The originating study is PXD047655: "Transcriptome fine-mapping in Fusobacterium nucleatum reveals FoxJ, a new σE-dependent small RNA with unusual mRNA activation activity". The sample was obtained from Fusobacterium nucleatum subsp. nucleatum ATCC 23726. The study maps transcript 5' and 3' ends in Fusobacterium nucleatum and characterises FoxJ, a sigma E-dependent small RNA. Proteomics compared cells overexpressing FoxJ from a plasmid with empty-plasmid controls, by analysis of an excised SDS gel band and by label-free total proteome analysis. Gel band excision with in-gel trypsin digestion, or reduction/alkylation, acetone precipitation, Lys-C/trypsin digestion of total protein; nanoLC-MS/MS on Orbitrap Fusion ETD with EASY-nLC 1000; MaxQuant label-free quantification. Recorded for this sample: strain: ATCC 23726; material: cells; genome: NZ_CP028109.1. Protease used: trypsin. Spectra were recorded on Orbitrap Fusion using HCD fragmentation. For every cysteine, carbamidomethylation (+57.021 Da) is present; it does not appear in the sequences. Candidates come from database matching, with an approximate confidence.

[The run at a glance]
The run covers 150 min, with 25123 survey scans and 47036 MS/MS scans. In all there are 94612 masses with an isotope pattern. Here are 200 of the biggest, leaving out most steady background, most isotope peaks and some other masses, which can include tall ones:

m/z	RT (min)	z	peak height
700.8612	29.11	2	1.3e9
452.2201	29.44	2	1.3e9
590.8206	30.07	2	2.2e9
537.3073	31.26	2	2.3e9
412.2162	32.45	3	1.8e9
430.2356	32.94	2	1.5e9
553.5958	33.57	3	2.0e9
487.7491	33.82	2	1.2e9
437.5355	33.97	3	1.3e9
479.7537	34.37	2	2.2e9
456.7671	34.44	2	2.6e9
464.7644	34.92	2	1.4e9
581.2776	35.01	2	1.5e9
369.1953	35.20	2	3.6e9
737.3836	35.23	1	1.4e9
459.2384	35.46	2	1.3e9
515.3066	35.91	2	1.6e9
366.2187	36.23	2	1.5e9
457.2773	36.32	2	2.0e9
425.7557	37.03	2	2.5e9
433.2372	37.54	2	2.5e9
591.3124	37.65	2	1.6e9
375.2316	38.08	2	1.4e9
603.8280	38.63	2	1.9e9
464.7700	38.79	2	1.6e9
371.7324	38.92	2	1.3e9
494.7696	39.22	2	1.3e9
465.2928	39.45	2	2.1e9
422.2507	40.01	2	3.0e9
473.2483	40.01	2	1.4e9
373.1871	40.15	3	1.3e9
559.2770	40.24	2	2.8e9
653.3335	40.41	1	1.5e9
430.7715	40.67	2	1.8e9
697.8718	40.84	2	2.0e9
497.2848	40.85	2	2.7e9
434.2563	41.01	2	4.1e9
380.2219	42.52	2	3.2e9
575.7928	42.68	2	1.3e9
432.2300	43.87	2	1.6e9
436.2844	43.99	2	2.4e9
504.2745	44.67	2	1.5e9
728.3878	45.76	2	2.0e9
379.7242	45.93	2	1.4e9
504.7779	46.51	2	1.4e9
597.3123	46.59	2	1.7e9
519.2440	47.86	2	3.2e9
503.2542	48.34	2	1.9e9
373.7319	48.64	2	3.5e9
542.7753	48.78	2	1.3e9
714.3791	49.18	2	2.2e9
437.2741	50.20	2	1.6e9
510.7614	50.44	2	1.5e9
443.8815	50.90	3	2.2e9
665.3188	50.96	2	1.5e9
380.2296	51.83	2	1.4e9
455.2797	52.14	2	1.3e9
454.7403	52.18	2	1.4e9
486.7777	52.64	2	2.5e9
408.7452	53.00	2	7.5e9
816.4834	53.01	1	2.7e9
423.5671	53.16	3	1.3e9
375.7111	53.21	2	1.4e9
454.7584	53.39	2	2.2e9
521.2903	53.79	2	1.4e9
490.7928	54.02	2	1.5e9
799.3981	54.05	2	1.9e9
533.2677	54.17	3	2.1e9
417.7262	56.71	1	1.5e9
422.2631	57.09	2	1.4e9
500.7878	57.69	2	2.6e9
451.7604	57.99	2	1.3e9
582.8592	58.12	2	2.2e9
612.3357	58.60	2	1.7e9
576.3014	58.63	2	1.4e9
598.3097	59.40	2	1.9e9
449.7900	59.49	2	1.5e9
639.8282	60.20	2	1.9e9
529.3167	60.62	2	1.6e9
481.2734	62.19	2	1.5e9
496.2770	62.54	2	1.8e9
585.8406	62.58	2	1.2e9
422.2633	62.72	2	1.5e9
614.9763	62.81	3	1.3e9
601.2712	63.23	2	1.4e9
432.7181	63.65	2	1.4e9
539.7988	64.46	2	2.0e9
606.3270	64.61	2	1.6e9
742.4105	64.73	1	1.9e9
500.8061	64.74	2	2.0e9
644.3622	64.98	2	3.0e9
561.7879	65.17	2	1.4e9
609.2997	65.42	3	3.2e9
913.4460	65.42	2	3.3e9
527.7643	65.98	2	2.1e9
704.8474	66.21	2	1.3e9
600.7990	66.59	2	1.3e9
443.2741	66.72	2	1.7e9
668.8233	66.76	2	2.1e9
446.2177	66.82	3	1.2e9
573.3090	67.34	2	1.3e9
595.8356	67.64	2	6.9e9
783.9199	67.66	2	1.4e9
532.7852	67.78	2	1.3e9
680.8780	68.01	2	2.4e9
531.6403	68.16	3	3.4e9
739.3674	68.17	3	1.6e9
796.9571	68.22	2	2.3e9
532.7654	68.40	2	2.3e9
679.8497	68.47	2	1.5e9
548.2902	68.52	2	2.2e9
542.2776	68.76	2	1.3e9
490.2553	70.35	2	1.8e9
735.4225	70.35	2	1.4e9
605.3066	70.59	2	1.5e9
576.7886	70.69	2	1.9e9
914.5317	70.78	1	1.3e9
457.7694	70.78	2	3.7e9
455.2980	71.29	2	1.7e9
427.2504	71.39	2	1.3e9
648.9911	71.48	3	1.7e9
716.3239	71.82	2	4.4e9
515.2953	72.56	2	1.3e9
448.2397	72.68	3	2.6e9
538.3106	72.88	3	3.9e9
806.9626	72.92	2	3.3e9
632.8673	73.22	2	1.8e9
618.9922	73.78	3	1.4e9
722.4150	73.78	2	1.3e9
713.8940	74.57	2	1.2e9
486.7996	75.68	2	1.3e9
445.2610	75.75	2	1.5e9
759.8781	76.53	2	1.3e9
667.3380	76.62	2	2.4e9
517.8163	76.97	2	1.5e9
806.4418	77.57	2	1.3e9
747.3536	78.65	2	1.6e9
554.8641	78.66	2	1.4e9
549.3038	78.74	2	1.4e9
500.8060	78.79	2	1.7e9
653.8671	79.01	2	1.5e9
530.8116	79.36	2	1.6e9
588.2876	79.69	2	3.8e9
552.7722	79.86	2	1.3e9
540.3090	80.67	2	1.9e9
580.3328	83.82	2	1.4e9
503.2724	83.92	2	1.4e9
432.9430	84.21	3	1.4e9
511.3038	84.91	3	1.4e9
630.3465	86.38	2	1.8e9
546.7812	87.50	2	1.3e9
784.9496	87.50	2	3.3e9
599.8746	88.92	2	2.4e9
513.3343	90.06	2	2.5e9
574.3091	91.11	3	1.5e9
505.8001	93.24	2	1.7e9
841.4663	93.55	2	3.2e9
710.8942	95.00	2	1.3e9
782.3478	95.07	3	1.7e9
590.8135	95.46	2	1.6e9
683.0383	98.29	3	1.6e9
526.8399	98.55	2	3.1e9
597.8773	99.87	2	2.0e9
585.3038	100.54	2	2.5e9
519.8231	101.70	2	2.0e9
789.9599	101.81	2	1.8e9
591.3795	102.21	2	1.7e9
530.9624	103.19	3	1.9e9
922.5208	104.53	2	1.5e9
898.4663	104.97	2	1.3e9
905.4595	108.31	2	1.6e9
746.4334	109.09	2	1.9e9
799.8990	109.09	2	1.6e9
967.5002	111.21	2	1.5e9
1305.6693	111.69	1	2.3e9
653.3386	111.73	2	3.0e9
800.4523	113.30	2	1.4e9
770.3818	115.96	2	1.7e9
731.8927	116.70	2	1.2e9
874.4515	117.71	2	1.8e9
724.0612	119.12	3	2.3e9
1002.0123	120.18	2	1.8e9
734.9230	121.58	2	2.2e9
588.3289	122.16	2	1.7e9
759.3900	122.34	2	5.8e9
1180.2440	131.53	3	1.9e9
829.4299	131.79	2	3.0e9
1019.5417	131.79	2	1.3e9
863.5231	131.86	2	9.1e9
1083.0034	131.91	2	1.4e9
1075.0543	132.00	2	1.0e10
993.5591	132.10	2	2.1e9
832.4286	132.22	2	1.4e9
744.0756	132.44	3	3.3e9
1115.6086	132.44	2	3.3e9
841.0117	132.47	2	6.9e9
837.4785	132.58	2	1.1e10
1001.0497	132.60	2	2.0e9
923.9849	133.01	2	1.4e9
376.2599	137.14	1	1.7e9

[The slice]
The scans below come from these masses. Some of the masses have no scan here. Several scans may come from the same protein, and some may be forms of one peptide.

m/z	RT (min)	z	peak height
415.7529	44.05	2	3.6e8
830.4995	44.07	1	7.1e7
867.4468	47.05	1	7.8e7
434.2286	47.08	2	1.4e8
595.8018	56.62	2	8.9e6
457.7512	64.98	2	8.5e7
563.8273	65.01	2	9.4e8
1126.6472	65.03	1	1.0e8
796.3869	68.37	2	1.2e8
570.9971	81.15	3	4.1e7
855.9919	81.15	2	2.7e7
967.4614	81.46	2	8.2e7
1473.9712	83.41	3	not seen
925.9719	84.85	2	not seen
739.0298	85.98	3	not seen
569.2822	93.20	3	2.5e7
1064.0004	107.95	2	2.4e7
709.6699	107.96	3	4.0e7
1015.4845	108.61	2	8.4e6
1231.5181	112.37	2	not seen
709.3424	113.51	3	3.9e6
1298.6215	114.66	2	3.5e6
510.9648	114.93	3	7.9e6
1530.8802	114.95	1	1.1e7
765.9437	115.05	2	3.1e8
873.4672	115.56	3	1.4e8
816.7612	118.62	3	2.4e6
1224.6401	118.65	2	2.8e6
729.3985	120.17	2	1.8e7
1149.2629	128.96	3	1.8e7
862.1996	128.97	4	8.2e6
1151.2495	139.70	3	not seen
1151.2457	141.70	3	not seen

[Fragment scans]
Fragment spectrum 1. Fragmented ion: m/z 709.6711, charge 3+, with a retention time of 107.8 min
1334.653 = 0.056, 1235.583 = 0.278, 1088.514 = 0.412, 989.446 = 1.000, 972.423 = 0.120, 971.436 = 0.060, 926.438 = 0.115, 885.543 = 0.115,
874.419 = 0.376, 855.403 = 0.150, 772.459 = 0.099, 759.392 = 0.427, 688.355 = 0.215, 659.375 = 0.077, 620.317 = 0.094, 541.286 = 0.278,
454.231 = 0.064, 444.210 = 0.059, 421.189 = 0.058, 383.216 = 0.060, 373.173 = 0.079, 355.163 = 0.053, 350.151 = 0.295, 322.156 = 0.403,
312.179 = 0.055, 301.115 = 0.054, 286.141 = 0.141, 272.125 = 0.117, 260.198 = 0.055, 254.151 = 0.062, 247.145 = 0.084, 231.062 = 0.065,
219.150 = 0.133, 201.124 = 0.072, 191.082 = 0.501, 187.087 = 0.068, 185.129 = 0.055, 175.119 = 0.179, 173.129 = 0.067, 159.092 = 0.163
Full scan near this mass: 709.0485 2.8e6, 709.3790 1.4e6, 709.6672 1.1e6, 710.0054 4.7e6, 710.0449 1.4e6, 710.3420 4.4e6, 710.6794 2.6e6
Peaks accounted for: 175.119 y1; 312.179 y2; 383.216 y3; 541.286 y5; 688.355 y6; 759.392 y7; 874.419 y8; 989.446 y9; 1088.514 y10; 1235.583 y11; 1334.653 y12; 350.151 b2; 421.189 b3; 971.436 y9-H2O; 972.423 y9-NH3; 322.156 a2; 173.129 SL-CO internal; 201.124 SL internal; 219.150 VF-CO internal; 231.062 N[Deamidated]D internal; 247.145 VF internal; 272.125 GDV internal; 286.141 LGD internal; 373.173 SLGD internal; 159.092 imm(W)
Peptide call: YWASLGDVFVN[Deamidated]DAFGTAHR
Assignment confidence: very high

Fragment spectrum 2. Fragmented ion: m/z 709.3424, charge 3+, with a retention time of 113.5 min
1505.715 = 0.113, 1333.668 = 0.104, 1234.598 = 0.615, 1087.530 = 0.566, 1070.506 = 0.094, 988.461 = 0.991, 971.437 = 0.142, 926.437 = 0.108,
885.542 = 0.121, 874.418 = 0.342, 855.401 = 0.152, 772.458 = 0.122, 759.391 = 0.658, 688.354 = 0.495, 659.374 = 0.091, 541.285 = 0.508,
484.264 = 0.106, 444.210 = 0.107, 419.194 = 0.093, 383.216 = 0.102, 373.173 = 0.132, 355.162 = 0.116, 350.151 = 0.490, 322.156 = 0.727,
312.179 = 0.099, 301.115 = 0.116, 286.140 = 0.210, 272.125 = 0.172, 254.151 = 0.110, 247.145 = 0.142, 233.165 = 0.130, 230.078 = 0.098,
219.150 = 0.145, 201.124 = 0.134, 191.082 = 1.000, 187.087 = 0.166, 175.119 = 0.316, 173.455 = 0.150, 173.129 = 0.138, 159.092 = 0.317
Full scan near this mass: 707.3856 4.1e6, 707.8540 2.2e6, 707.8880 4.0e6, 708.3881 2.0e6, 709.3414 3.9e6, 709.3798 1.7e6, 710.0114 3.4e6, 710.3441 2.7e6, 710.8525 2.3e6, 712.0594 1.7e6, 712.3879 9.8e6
Compared with scan 1, the neutral mass is about 0.99 Da lighter. The peaks in common include scan 1's b2, y1, y2, y3, y5, y6, y7 and y8. Moved by the same mass: that scan's y9 to 988.461, y10 to 1087.530, y11 to 1234.598, y12 to 1333.668.
Peaks accounted for: 175.119 y1; 312.179 y2; 383.216 y3; 484.264 y4; 541.285 y5; 688.354 y6; 759.391 y7; 874.418 y8; 988.461 y9; 1087.530 y10; 1234.598 y11; 1333.668 y12; 1505.715 y14; 350.151 b2; 971.437 y9-NH3; 1070.506 y10-NH3; 322.156 a2; 173.129 SL-CO internal; 201.124 SL internal; 219.150 VF-CO internal; 230.078 ND internal; 247.145 VF internal; 272.125 GDV internal; 286.140 LGD internal; 301.115 NDA internal; 373.173 SLGD internal; 419.194 GDVF internal; 159.092 imm(W)
Peptide call: YWASLGDVFVNDAFGTAHR
Assignment confidence: very high

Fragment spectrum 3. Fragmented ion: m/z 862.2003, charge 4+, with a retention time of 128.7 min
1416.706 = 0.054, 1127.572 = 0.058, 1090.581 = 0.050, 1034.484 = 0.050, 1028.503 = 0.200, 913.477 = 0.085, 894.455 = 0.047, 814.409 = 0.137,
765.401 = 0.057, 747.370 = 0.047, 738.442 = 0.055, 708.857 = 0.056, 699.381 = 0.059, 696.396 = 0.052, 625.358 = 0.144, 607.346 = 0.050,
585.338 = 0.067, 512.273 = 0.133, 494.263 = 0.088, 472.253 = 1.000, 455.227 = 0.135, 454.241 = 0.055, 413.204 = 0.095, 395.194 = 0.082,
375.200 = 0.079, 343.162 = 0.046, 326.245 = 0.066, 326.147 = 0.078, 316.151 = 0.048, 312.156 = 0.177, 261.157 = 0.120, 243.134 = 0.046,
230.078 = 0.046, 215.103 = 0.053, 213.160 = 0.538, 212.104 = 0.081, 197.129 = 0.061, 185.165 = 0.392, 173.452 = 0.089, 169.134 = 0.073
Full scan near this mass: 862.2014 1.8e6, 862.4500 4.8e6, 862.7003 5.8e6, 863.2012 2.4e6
Peaks accounted for: 261.157 y2; 375.200 y3; 472.253 y4; 585.338 y5; 699.381 y6; 814.409 y7; 913.477 y8; 1028.503 y9; 1127.572 y10; 213.160 b2; 326.245 b3; 738.442 b7; 454.241 y4-H2O; 455.227 y4-NH3; 185.165 a2; 169.134 PV-CO internal; 197.129 PV internal; 212.104 PN internal; 215.103 VD internal; 230.078 ND internal; 243.134 IE internal; 312.156 PVD internal; 316.151 VDT internal; 326.147 PNN internal; 343.162 NDI internal; 413.204 PVDT internal; 512.273 PVDTV internal; 625.358 PVDTVI internal
Peptide call: IVLPVDTVIASEFKNDIEFSTVDVDNIPNNK
Assignment confidence: high

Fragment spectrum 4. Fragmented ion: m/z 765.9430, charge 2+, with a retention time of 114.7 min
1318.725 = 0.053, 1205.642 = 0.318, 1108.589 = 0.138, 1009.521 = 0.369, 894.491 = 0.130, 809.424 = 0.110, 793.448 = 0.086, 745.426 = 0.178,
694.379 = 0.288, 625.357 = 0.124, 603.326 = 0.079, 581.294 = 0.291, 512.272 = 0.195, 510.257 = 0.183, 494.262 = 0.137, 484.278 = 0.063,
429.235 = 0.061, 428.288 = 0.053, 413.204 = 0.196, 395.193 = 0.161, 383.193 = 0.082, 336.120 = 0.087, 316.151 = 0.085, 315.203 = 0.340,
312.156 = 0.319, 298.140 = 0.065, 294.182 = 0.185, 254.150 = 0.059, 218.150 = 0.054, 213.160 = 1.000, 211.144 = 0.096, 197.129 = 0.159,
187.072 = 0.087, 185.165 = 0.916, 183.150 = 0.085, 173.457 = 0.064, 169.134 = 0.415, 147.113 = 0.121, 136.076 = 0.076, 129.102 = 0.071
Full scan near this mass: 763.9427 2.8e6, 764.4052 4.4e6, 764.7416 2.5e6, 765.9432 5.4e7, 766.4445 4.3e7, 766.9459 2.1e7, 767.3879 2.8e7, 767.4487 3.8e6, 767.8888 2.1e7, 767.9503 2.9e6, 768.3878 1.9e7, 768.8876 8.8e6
Peaks accounted for: 147.113 y1; 294.182 y2; 510.257 y4; 581.294 y5; 694.379 y6; 793.448 y7; 894.491 y8; 1009.521 y9; 1108.589 y10; 1205.642 y11; 603.326 y11^2; 1318.725 y12; 213.160 b2; 129.102 y1-H2O; 185.165 a2; 169.134 PV-CO internal; 183.150 LP-CO internal; 197.129 PV internal; 211.144 LP internal; 298.140 VDT-H2O internal; 312.156 PVD internal; 316.151 VDT internal; 413.204 PVDT internal; 429.235 DTVI internal; 512.272 PVDTV internal; 625.357 PVDTVI internal
Peptide call: IVLPVDTVIASEFK
Assignment confidence: very high

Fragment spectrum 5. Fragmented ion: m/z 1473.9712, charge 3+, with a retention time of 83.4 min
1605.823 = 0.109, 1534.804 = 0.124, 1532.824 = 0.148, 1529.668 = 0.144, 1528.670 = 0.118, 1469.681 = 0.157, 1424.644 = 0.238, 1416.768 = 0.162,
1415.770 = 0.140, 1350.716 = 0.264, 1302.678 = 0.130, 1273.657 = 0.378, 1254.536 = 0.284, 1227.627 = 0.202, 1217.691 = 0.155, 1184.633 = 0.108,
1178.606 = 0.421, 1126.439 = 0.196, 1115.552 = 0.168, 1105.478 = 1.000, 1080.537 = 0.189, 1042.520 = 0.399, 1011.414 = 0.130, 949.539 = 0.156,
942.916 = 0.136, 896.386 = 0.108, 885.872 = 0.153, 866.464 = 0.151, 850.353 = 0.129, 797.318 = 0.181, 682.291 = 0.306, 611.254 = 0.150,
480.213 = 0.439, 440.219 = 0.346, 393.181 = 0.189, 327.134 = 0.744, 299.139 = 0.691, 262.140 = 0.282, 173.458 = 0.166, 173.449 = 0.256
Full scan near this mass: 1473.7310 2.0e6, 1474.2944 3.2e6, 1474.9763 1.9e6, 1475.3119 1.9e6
Peaks accounted for: none made
Peptide call: not identified

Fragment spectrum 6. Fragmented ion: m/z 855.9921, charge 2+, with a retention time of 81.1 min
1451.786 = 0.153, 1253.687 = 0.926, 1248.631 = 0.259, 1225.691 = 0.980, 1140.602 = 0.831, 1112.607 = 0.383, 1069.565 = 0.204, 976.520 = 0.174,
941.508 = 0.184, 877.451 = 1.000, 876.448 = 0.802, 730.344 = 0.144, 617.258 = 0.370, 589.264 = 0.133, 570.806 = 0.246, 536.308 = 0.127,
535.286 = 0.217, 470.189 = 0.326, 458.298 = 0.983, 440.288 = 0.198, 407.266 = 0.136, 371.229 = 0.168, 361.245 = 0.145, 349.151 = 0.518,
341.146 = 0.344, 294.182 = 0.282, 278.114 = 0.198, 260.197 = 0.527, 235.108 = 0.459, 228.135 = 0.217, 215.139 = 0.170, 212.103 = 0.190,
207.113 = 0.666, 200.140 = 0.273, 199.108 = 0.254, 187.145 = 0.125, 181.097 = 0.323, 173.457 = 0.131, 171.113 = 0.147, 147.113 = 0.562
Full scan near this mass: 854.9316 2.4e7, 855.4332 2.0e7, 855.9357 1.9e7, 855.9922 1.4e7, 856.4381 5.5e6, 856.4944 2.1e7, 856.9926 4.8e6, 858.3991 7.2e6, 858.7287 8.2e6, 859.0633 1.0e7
Peaks accounted for: 147.113 y1; 260.197 y2; 361.245 y3; 458.298 y4; 215.139 b2; 941.508 b8; 1069.565 b9; 535.286 b9^2; 1140.602 b10; 570.806 b10^2; 1253.687 b11; 1451.786 b13; 440.288 y4-H2O; 187.145 a2; 1112.607 a10; 1225.691 a11
Peptide call: ITDENRIVQALPTIK
Assignment confidence: very high
Likely also present: AYNLGSQVPNEEFIK/2 at m/z 854.93, with 235.108 b2; 349.151 b3; 407.266 y3; 536.308 y4; 876.448 y7

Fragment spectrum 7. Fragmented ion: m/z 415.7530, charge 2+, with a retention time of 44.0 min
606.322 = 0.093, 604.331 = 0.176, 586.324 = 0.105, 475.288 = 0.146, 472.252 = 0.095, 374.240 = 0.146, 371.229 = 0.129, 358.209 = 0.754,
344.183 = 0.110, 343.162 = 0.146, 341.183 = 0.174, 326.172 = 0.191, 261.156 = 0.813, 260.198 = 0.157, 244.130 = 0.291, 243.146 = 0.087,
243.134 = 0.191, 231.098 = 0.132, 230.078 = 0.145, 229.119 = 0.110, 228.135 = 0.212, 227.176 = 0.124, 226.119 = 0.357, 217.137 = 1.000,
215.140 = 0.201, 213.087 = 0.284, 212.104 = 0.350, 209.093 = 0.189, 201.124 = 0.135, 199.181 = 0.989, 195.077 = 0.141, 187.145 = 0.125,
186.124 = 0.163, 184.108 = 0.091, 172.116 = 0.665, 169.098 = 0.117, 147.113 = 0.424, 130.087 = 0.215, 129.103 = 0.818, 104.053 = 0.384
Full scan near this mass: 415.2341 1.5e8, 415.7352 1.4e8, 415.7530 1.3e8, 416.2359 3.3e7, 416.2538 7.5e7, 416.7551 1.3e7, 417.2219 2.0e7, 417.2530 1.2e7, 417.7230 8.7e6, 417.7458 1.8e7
Peaks accounted for: 147.113 y1; 261.156 y2; 374.240 y3; 475.288 y4; 604.331 y5; 227.176 b2; 129.103 y1-H2O; 130.087 y1-NH3; 243.146 y2-H2O; 244.130 y2-NH3; 586.324 y5-H2O; 199.181 a2; 326.172 IET-H2O internal; 344.183 IET internal
Peptide call: LIETLNK
Assignment confidence: very high

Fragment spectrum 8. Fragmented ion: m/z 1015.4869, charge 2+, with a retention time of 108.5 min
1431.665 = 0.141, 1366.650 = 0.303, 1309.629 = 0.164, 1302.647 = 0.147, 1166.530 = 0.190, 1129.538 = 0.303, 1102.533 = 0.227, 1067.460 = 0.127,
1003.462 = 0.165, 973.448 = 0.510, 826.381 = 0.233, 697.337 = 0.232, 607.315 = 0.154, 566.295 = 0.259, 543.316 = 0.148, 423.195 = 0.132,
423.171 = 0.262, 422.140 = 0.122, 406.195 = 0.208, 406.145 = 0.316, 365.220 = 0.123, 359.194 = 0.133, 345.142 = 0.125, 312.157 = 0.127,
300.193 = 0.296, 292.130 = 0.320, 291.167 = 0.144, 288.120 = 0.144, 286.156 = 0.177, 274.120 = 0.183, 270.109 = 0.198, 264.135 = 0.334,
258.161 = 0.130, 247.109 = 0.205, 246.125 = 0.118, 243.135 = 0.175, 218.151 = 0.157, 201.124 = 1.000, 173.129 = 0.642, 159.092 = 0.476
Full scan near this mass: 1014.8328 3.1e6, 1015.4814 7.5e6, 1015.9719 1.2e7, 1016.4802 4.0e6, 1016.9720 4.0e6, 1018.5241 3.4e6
Peaks accounted for: 218.151 y2; 365.220 y3; 566.295 y5; 697.337 y6; 826.381 y7; 973.448 y8; 1129.538 y10; 201.124 b2; 300.193 b3; 1309.629 y12-CH4SO; 173.129 a2; 258.161 VW-CO internal; 286.156 VW internal; 159.092 imm(W)
Peptide call: TVVWNGPM[Oxidation]GVFEMSNFAK
Assignment confidence: high
Likely also present: QYMLESIVETDDALM[Oxidation]EK/2 at m/z 1015.97, with 292.130 b2; 423.171 b3; 423.195 y3; 607.315 y5; 1067.460 y9; 1166.530 y10; 1366.650 y12

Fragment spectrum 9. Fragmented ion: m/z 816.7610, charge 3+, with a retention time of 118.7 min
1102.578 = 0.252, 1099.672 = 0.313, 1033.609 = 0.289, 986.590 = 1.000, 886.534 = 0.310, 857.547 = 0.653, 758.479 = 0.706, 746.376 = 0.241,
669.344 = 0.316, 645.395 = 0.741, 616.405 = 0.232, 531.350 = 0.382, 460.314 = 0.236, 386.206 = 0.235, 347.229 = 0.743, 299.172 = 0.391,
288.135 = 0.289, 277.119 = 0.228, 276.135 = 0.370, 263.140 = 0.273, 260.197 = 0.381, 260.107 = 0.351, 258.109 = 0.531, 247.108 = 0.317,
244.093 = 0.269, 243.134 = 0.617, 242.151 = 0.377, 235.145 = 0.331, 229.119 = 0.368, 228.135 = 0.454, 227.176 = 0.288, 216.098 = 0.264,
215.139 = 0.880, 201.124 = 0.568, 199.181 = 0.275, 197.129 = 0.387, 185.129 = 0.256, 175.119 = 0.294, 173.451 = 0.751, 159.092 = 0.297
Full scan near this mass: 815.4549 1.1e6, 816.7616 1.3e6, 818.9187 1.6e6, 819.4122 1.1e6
Peaks accounted for: 260.197 y2; 347.229 y3; 460.314 y4; 531.350 y5; 645.395 y6; 758.479 y7; 857.547 y8; 986.590 y9; 1099.672 y10; 258.109 b3; 228.135 VGA internal; 242.151 AAV internal; 299.172 INA internal; 386.206 GTNL internal
Peptide call: GAEYSN[Deamidated]GVGAAVGTNLEVINALSLK
Assignment confidence: moderate
Alternatives: GAEYSNGVGAAVGTN[Deamidated]LEVINALSLK (very low)
Same sequence; the site is what is uncertain.

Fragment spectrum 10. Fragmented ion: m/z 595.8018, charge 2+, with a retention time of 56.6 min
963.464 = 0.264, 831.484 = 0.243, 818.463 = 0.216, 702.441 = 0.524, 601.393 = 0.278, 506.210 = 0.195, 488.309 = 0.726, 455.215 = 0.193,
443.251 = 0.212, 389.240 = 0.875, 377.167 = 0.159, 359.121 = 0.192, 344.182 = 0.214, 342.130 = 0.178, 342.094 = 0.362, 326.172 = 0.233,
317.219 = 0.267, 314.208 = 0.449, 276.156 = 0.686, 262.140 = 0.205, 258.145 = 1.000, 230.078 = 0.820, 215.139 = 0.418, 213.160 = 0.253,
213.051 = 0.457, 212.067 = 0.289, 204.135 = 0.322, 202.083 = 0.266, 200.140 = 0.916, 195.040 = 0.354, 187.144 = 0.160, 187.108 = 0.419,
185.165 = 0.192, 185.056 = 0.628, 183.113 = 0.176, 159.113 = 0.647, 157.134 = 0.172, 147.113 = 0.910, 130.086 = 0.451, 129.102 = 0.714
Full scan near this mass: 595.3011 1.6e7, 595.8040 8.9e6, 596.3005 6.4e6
Peaks accounted for: 147.113 y1; 262.140 y2; 377.167 y3; 506.210 y4; 963.464 y9; 129.102 y1-H2O; 130.086 y1-NH3; 200.140 a2
Peptide call: NIGTSLVEDDK
Assignment confidence: high
Likely also present: DNEETIVIEK/2 at m/z 595.30, with 230.078 b2; 276.156 y2; 359.121 b3; 389.240 y3; 488.309 y4; 601.393 y5; 702.441 y6; 831.484 y7

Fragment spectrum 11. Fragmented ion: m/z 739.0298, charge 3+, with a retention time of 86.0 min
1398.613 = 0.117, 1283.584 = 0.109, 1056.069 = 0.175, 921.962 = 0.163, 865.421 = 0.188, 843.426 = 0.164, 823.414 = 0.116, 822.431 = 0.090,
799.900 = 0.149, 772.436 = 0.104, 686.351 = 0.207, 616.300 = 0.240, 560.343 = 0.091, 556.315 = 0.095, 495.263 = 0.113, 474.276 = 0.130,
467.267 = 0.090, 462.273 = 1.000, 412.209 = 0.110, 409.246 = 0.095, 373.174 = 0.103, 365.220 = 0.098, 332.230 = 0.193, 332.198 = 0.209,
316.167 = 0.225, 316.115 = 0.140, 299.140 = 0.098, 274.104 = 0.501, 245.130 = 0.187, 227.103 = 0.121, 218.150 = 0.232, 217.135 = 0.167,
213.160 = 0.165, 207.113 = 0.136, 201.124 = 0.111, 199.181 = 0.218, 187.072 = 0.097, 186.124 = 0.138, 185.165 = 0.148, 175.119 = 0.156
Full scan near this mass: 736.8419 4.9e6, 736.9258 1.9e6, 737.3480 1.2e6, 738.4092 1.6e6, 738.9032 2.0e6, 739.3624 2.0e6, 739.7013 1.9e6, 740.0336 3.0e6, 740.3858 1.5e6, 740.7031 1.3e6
Peaks accounted for: 332.230 y3; 560.343 y5; 799.900 y13^2; 865.421 y14^2; 921.962 y15^2; 274.104 b3; 373.174 b4
Peptide call: SGEVLMFENTRFEDLDGKK
Assignment confidence: high

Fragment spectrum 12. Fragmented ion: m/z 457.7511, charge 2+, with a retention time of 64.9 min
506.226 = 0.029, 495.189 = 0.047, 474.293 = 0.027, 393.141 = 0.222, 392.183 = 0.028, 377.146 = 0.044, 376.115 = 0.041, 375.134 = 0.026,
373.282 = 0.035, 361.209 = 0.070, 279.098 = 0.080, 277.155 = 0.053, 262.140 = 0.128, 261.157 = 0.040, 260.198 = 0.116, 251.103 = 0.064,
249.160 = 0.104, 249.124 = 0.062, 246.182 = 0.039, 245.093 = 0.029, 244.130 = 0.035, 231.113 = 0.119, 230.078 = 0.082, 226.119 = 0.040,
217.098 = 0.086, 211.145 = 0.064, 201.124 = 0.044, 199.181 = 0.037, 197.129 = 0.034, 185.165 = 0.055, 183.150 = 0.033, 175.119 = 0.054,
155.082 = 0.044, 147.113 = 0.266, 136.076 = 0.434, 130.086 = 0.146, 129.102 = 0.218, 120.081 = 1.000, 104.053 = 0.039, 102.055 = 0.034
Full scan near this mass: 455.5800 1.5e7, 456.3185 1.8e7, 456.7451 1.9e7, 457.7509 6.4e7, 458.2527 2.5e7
Peaks accounted for: 147.113 y1; 261.157 y2; 155.082 b2; 129.102 y1-H2O; 130.086 y1-NH3; 244.130 y2-NH3; 102.055 imm(E)
Peptide call: PGVEAISNK
Assignment confidence: very low

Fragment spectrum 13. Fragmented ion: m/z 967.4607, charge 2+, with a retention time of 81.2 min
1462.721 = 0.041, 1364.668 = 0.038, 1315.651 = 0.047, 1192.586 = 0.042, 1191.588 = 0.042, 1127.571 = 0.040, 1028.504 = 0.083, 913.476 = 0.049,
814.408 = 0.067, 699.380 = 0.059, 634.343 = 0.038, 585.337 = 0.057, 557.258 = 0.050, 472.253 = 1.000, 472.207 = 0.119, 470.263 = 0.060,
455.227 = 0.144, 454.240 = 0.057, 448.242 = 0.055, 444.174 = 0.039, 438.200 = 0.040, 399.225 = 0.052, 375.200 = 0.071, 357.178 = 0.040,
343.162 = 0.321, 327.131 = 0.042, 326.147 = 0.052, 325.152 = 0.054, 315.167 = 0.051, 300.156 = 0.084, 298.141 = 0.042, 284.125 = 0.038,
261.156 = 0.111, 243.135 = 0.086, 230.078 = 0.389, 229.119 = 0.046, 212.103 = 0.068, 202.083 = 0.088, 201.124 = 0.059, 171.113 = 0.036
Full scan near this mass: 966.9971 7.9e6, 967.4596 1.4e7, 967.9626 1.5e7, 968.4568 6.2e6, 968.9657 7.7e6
Against scan 3, this peptide measures about 1511.87 Da lighter. Shared peaks include that scan's y3, y4, y5, y6, y7, y8, y9 and y10.
Peaks accounted for: 261.156 y2; 375.200 y3; 472.253 y4; 585.337 y5; 699.380 y6; 814.408 y7; 913.476 y8; 1028.504 y9; 1127.571 y10; 1315.651 y12; 1462.721 y13; 230.078 b2; 343.162 b3; 472.207 b4; 454.240 y4-H2O; 455.227 y4-NH3; 325.152 b3-H2O; 202.083 a2; 315.167 a3; 201.124 TV internal; 212.103 PN internal; 229.119 DI internal; 243.135 IE internal; 326.147 PNN internal; 444.174 DVDN internal
Peptide call: NDIEFSTVDVDNIPNNK
Assignment confidence: very high
Likely also present: ADIVAVTAIDSQNSVATEK/2 at m/z 966.50, with 300.156 b3; 399.225 b4; 448.242 y4; 470.263 b5; 634.343 y6; 1191.588 y11

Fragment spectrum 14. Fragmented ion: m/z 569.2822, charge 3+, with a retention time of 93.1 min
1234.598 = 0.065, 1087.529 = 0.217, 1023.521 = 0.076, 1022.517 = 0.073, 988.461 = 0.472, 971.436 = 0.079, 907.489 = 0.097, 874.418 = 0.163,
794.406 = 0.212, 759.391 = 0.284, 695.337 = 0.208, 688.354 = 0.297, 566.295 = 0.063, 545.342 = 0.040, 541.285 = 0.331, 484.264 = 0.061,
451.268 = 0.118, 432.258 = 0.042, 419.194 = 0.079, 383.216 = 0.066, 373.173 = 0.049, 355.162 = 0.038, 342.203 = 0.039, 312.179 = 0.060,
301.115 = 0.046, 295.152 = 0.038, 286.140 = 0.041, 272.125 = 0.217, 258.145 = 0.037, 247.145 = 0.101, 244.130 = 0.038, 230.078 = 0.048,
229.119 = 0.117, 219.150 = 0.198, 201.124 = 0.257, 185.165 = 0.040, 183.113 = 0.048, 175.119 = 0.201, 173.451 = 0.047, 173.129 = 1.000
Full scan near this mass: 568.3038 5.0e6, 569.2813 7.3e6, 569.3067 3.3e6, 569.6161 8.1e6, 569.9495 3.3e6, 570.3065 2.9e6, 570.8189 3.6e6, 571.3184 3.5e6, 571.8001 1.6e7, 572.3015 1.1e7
Against scan 2, this peptide measures about 420.18 Da lighter. Recurring here: that scan's y4, y5, y6, y7, y8, y9, y10 and y11.
Peaks accounted for: 175.119 y1; 312.179 y2; 383.216 y3; 484.264 y4; 541.285 y5; 688.354 y6; 759.391 y7; 874.418 y8; 988.461 y9; 1087.529 y10; 1234.598 y11; 201.124 b2; 258.145 b3; 373.173 b4; 295.152 y2-NH3; 971.436 y9-NH3; 183.113 b2-H2O; 355.162 b4-H2O; 173.129 a2; 219.150 VF-CO internal; 230.078 ND internal; 247.145 VF internal; 272.125 GDV internal; 286.140 LGD internal; 301.115 NDA internal; 419.194 GDVF internal
Peptide call: SLGDVFVNDAFGTAHR
Assignment confidence: very high

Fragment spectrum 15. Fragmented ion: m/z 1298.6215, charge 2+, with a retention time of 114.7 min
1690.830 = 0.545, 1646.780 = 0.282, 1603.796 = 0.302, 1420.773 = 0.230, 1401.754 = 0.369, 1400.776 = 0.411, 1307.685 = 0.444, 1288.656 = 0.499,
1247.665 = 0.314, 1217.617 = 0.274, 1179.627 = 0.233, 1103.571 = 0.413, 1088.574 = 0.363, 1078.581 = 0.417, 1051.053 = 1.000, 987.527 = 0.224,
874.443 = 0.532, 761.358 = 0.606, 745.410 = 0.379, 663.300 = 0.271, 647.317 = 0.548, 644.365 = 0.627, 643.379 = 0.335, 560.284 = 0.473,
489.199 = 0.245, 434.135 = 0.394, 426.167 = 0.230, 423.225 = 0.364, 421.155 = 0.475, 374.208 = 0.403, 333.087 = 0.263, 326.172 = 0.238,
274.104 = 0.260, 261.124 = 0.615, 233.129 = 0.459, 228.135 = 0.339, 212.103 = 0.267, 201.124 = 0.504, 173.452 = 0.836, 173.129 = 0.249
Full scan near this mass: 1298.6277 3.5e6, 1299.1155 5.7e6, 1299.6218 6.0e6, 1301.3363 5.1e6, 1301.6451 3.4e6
Peaks accounted for: 423.225 y3; 560.284 y4; 647.317 y5; 761.358 y6; 874.443 y7; 987.527 y8; 1088.574 y9; 1217.617 y10; 1288.656 y11; 1603.796 y14; 1690.830 y15; 201.124 b2; 173.129 a2; 274.104 TGD internal; 333.087 GDC internal; 374.208 PYL internal; 421.155 CPY internal; 434.135 TGDC internal; 663.300 PYLSSD internal
Peptide call: VTGDCPYLSSDIAETILNSHFEK
Assignment confidence: very high

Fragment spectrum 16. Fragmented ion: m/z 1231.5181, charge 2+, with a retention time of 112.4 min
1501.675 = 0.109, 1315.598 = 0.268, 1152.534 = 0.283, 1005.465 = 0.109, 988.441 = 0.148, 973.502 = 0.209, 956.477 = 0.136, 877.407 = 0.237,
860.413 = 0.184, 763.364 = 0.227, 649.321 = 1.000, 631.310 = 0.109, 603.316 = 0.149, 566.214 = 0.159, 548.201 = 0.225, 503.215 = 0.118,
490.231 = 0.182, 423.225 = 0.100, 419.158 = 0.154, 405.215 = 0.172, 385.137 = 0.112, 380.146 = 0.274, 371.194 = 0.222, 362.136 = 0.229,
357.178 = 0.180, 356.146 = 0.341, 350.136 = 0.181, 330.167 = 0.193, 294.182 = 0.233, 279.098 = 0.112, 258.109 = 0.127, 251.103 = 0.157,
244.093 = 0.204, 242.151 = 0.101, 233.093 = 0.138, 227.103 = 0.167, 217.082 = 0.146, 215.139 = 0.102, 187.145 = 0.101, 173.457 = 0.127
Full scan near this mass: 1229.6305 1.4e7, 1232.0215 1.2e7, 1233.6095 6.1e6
Peaks accounted for: 294.182 y2; 423.225 y3; 649.321 y5; 763.364 y6; 877.407 y7; 1005.465 y8; 1152.534 y9; 1315.598 y10; 1501.675 y11; 350.136 b3; 566.214 b5; 405.215 y3-H2O; 631.310 y5-H2O; 988.441 y8-NH3; 419.158 b4-H2O; 548.201 b5-H2O; 217.082 SE internal; 227.103 PE internal; 233.093 YS-H2O internal; 251.103 YS internal; 279.098 DY internal; 356.146 PEE internal; 362.136 YSE-H2O internal; 380.146 YSE internal; 503.215 PEEF internal
Peptide call: ADYSEYMTWYFQNNPEEFK
Assignment confidence: very high

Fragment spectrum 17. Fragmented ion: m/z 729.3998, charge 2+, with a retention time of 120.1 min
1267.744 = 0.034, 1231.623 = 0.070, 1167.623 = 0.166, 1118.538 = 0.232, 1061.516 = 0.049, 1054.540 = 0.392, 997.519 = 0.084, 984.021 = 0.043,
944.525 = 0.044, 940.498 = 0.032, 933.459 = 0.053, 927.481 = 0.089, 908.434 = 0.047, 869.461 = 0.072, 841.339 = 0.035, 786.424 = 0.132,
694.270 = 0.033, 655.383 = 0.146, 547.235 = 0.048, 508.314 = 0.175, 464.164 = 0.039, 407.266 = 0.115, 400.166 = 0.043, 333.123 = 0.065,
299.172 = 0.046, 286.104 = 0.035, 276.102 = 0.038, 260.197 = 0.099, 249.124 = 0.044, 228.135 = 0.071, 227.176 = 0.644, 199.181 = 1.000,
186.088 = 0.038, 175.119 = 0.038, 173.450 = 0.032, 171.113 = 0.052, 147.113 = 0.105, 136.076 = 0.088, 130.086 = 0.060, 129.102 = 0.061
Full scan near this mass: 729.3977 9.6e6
Peaks accounted for: 147.113 y1; 260.197 y2; 407.266 y3; 508.314 y4; 655.383 y5; 786.424 y6; 933.459 y7; 1061.516 y9; 1118.538 y10; 1231.623 y11; 227.176 b2; 129.102 y1-H2O; 130.086 y1-NH3; 869.461 y7-CH4SO; 940.498 y8-CH4SO; 997.519 y9-CH4SO; 1054.540 y10-CH4SO; 1167.623 y11-CH4SO; 199.181 a2; 171.113 IG internal; 186.088 GGA internal; 228.135 IGG internal; 249.124 FT internal; 276.102 GAM[Oxidation] internal; 299.172 IGGA internal; 333.123 GGAM[Oxidation] internal
Peptide call: ILIGGAM[Oxidation]MFTFLK
Assignment confidence: very high

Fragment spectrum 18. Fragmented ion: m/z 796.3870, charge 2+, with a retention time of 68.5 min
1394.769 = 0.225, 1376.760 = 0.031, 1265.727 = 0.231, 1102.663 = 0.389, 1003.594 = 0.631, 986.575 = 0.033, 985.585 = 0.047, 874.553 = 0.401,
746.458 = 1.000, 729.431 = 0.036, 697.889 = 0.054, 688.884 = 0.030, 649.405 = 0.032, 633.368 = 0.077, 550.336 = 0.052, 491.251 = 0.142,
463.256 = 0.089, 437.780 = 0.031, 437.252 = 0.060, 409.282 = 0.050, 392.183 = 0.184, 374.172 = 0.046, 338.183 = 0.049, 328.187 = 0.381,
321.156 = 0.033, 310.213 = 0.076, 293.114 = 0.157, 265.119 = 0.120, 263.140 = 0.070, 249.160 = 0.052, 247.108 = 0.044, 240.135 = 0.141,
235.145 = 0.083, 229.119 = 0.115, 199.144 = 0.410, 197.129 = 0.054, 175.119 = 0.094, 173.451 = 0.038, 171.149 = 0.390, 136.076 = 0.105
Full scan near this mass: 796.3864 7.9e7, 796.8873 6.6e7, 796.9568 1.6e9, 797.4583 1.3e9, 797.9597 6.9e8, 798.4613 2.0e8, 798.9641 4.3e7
Peaks accounted for: 249.160 a2; 136.076 imm(Y)
Peptide call: LYEYLDDHPDIAK
Assignment confidence: low

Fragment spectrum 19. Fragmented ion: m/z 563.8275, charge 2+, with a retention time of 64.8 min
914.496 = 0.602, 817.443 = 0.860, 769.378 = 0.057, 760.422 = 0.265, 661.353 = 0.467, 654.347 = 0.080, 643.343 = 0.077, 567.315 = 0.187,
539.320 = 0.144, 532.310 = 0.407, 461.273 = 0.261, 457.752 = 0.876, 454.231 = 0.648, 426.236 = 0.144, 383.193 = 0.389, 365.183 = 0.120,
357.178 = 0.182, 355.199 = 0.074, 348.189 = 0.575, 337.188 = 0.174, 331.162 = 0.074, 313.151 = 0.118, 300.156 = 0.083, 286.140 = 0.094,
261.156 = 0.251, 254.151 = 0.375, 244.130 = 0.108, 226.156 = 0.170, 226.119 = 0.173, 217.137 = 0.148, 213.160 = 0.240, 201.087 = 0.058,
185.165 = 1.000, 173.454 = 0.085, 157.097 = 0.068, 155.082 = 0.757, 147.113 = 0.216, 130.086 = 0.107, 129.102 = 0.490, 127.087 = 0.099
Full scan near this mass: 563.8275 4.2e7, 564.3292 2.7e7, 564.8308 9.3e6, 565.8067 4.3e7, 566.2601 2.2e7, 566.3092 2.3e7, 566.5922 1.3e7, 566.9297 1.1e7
Peaks accounted for: 147.113 y1; 261.156 y2; 348.189 y3; 461.273 y4; 532.310 y5; 661.353 y6; 760.422 y7; 817.443 y8; 914.496 y9; 457.752 y9^2; 213.160 b2; 129.102 y1-H2O; 130.086 y1-NH3; 244.130 y2-NH3; 331.162 y3-NH3; 643.343 y6-H2O; 185.165 a2; 127.087 PG-CO internal; 155.082 PG internal; 157.097 GV internal; 201.087 EA internal; 254.151 PGV internal; 286.140 GVE internal; 300.156 VEA internal; 357.178 GVEA internal; 383.193 PGVE internal; 454.231 PGVEA internal; 567.315 PGVEAI internal
Peptide call: VLPGVEAISNK
Assignment confidence: very high

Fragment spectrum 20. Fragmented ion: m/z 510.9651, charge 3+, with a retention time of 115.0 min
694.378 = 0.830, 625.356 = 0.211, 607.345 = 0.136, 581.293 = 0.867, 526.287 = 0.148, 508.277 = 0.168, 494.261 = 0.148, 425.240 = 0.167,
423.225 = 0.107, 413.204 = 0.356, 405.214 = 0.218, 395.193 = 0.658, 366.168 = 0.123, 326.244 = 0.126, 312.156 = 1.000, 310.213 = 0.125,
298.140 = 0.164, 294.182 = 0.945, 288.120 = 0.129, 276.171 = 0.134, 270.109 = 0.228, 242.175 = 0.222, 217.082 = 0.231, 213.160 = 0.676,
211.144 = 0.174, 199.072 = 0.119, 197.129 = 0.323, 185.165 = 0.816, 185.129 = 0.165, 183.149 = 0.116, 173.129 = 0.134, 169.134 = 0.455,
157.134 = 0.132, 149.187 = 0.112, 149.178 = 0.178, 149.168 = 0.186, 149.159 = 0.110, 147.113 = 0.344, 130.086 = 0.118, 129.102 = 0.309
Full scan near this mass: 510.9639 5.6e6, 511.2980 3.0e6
The same neutral mass as scan 4, at another charge and at about the same time. Recurring here: that scan's b2, y1, y2, y5 and y6.
Peaks accounted for: 147.113 y1; 294.182 y2; 423.225 y3; 581.293 y5; 694.378 y6; 213.160 b2; 326.244 b3; 129.102 y1-H2O; 130.086 y1-NH3; 276.171 y2-H2O; 405.214 y3-H2O; 185.165 a2; 157.134 IA-CO internal; 169.134 PV-CO internal; 183.149 LP-CO internal; 185.129 IA internal; 197.129 PV internal; 199.072 DT-H2O internal; 211.144 LP internal; 217.082 DT internal; 270.109 ASE-H2O internal; 288.120 ASE internal; 310.213 VLP internal; 312.156 PVD internal; 413.204 PVDT internal; 425.240 LPVD internal; 625.356 PVDTVI internal
Peptide call: IVLPVDTVIASEFK
Assignment confidence: high

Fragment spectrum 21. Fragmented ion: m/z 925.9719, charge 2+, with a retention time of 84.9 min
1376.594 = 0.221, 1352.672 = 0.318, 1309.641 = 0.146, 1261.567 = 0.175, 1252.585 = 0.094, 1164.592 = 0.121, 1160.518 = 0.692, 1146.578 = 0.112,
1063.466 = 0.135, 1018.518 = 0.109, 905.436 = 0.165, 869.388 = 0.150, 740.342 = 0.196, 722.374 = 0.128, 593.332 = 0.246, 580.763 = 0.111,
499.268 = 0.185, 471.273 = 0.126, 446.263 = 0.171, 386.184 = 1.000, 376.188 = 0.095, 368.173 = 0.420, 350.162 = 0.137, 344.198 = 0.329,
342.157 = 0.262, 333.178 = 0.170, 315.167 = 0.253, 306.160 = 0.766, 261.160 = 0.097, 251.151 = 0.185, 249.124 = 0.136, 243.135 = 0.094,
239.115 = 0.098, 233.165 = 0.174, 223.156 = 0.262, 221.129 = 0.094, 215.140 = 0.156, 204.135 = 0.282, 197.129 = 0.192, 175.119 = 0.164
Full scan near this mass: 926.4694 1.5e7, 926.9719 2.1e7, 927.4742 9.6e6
Peaks accounted for: 204.135 y2; 333.178 y3; 446.263 y4; 593.332 y5; 722.374 y6; 1164.592 y12; 1352.672 y14; 249.124 b2; 386.184 b3; 499.268 b4; 315.167 y3-H2O; 1146.578 y12-H2O; 368.173 b3-H2O; 221.129 a2; 471.273 a4; 223.156 HI-CO internal; 233.165 FL-CO internal; 239.115 TH internal; 243.135 LE internal; 251.151 HI internal; 261.160 FL internal
Peptide call: FTHISTGGGASLEFLEGK
Assignment confidence: very high
Likely also present: ITFIDTPGHEAFTDMR/2 at m/z 925.94, with 175.119 y1; 215.140 b2; 306.160 y2; 740.342 y6; 869.388 y7; 1063.466 y9; 1160.518 y10; 1261.567 y11; 1376.594 y12

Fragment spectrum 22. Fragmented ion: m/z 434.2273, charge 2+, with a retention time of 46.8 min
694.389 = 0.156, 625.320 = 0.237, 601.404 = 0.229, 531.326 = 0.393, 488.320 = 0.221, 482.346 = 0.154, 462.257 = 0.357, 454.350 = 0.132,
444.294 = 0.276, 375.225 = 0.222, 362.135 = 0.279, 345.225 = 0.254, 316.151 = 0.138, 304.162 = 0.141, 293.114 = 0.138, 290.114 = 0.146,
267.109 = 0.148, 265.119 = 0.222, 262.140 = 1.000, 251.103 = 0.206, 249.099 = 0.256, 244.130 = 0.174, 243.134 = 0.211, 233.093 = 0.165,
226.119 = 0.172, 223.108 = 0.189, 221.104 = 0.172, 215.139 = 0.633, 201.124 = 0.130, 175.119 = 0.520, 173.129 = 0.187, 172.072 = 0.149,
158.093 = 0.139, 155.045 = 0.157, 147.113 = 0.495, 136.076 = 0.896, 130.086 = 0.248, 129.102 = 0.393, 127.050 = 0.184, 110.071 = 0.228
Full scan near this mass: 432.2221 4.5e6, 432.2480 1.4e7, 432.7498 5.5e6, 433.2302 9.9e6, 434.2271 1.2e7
Peaks accounted for: 147.113 y1; 262.140 y2; 375.225 y3; 462.257 y4; 625.320 y5; 243.134 b2; 129.102 y1-H2O; 130.086 y1-NH3; 244.130 y2-H2O; 304.162 y5-H2O^2; 215.139 a2; 173.129 SI-CO internal; 201.124 SI internal; 223.108 YS-CO internal; 233.093 YS-H2O internal; 251.103 YS internal; 265.119 EY-CO internal; 293.114 EY internal; 316.151 SID internal; 136.076 imm(Y)
Peptide call: IEYSIDK
Assignment confidence: very high
Likely also present: GNYSVGLR/2 at m/z 433.23, with 172.072 b2; 175.119 y1; 345.225 y3; 444.294 y4; 531.326 y5; 694.389 y6

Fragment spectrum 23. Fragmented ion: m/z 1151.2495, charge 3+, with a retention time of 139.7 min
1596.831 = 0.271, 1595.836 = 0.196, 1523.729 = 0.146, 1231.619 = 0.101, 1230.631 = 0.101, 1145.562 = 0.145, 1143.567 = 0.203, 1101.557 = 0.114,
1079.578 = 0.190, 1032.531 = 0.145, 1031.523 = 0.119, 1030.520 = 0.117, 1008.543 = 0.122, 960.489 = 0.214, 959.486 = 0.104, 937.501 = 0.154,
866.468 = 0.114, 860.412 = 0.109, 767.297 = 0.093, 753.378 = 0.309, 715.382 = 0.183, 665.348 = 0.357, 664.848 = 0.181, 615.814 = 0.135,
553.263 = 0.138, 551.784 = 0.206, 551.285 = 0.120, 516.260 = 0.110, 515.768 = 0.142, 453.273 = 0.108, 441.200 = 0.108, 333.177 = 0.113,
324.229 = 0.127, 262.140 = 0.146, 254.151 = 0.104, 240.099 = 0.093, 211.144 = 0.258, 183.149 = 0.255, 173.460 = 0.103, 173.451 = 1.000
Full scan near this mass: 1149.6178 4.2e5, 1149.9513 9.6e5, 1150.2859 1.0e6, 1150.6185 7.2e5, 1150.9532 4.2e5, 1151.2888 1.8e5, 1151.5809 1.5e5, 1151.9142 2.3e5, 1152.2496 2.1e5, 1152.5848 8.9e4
Peaks accounted for: 262.140 y2; 333.177 y3; 553.263 y5; 753.378 y7; 866.468 y8; 937.501 y9; 1008.543 y10; 1079.578 y11; 1523.729 y17; 254.151 b3-H2O; 1145.562 p-NH3^3
Peptide call: GTIGVCESIANLTDAVTIIGGGDSAAAAISLGYADK
Assignment confidence: high

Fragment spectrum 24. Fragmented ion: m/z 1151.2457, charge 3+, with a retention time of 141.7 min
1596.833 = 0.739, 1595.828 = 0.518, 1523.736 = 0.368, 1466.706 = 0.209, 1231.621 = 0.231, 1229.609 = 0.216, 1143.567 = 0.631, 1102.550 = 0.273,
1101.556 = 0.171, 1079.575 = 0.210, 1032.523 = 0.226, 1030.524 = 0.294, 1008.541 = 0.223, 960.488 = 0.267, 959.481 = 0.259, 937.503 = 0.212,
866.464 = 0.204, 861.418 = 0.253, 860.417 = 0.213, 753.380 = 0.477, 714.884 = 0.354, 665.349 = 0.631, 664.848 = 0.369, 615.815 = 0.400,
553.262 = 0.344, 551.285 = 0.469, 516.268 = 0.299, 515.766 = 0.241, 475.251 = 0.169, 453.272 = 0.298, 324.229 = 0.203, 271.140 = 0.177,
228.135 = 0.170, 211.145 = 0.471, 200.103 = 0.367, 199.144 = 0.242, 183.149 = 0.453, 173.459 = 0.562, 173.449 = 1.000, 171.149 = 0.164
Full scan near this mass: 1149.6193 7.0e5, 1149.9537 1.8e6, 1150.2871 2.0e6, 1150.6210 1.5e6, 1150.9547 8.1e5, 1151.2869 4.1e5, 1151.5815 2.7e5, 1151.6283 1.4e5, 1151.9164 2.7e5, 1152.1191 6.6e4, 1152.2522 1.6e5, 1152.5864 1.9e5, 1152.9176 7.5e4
The same precursor as scan 23, but 2 min later. Recurring here: that scan's y5, y7, y8, y9, y10, y11 and y17.
Peaks accounted for: 553.262 y5; 753.380 y7; 866.464 y8; 937.503 y9; 1008.541 y10; 1079.575 y11; 1466.706 y16; 1523.736 y17
Peptide call: GTIGVCESIANLTDAVTIIGGGDSAAAAISLGYADK
Assignment confidence: low

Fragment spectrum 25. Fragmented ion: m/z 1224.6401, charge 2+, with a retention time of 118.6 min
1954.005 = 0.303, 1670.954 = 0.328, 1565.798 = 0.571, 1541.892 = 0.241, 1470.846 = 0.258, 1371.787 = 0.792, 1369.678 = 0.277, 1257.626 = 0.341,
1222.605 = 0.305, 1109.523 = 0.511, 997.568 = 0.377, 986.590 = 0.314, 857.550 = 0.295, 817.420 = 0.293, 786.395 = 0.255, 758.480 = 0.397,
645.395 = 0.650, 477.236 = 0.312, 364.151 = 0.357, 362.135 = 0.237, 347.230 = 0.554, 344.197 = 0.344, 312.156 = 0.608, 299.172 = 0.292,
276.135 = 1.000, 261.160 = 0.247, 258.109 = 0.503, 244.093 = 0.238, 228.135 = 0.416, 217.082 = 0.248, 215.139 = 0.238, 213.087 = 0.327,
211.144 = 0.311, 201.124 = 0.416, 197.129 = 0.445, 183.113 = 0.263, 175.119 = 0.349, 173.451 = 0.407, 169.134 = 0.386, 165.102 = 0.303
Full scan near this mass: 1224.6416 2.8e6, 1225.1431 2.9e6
Peaks accounted for: 347.230 y3; 645.395 y6; 758.480 y7; 857.550 y8; 986.590 y9; 1371.787 y13; 1470.846 y14; 1541.892 y15; 258.109 b3; 228.135 VGA internal; 299.172 INA internal; 364.151 AEY internal
Peptide call: GAEYSN[Deamidated]GVGAAVGTNLEVINALSLK
Assignment confidence: low
Alternatives: GAEYSNGVGAAVGTNLEVINALSLK at M+1 (very low)
The extra dalton could be deamidation or an isotope peak.

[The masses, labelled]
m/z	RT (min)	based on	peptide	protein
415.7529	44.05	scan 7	LIETLNK	spsF
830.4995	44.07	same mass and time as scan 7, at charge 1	LIETLNK	spsF
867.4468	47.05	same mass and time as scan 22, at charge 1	IEYSIDK	spsF
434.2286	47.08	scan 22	IEYSIDK	spsF
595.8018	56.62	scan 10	NIGTSLVEDDK	pgk
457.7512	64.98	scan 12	PGVEAISNK (only a guess)	pgk, if the peptide is right
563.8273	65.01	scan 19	VLPGVEAISNK	pgk
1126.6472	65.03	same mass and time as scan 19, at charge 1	VLPGVEAISNK	pgk
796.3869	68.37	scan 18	LYEYLDDHPDIAK (uncertain)	spsF, if the peptide is right
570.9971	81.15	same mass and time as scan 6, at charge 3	ITDENRIVQALPTIK	pgk
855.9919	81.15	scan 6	ITDENRIVQALPTIK	pgk
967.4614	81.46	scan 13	NDIEFSTVDVDNIPNNK	pgk
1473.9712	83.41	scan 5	not assigned	-
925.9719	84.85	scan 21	FTHISTGGGASLEFLEGK	pgk
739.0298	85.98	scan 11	SGEVLMFENTRFEDLDGKK	pgk
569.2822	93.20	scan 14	SLGDVFVNDAFGTAHR	pgk
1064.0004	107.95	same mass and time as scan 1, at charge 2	YWASLGDVFVN[Deamidated]DAFGTAHR	pgk
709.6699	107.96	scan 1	YWASLGDVFVN[Deamidated]DAFGTAHR	pgk
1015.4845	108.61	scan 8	TVVWNGPM[Oxidation]GVFEMSNFAK	pgk
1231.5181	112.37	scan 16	ADYSEYMTWYFQNNPEEFK	spsF
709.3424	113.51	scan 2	YWASLGDVFVNDAFGTAHR	pgk
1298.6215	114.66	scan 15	VTGDCPYLSSDIAETILNSHFEK	spsF
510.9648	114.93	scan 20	IVLPVDTVIASEFK	pgk
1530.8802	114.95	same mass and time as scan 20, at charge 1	IVLPVDTVIASEFK	pgk
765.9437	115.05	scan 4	IVLPVDTVIASEFK	pgk
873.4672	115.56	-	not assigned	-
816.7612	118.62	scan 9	GAEYSN[Deamidated]GVGAAVGTNLEVINALSLK (uncertain)	spsF, if the peptide is right
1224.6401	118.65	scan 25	GAEYSN[Deamidated]GVGAAVGTNLEVINALSLK (uncertain)	spsF
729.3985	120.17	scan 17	ILIGGAM[Oxidation]MFTFLK	pgk
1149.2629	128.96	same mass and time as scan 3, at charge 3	IVLPVDTVIASEFKNDIEFSTVDVDNIPNNK	pgk
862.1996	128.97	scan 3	IVLPVDTVIASEFKNDIEFSTVDVDNIPNNK	pgk
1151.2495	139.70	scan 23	GTIGVCESIANLTDAVTIIGGGDSAAAAISLGYADK	pgk
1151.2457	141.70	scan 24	GTIGVCESIANLTDAVTIIGGGDSAAAAISLGYADK (uncertain)	pgk, if the peptide is right

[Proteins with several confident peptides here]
- Scans 1, 2, 3, 4, 6, 8, 10, 11, 13, 14, 17, 19, 20, 21 and 23: 13 peptides of Phosphoglycerate kinase (pgk, Q8RFN7). These scans cover residues 30-44, 108-126, 137-155, 222-234, 239-249, 264-294 and 316-398 of its 398 residues. Scans 12 and 24 may belong here too.
- Scans 7, 15, 16, 22 and 25: 5 peptides of Cytidylyltransferase (spsF, D5RFG0). These scans cover residues 434-481, 490-508, 547-553 and 581-587 of its 595 residues. Scans 9 and 18 may belong here too.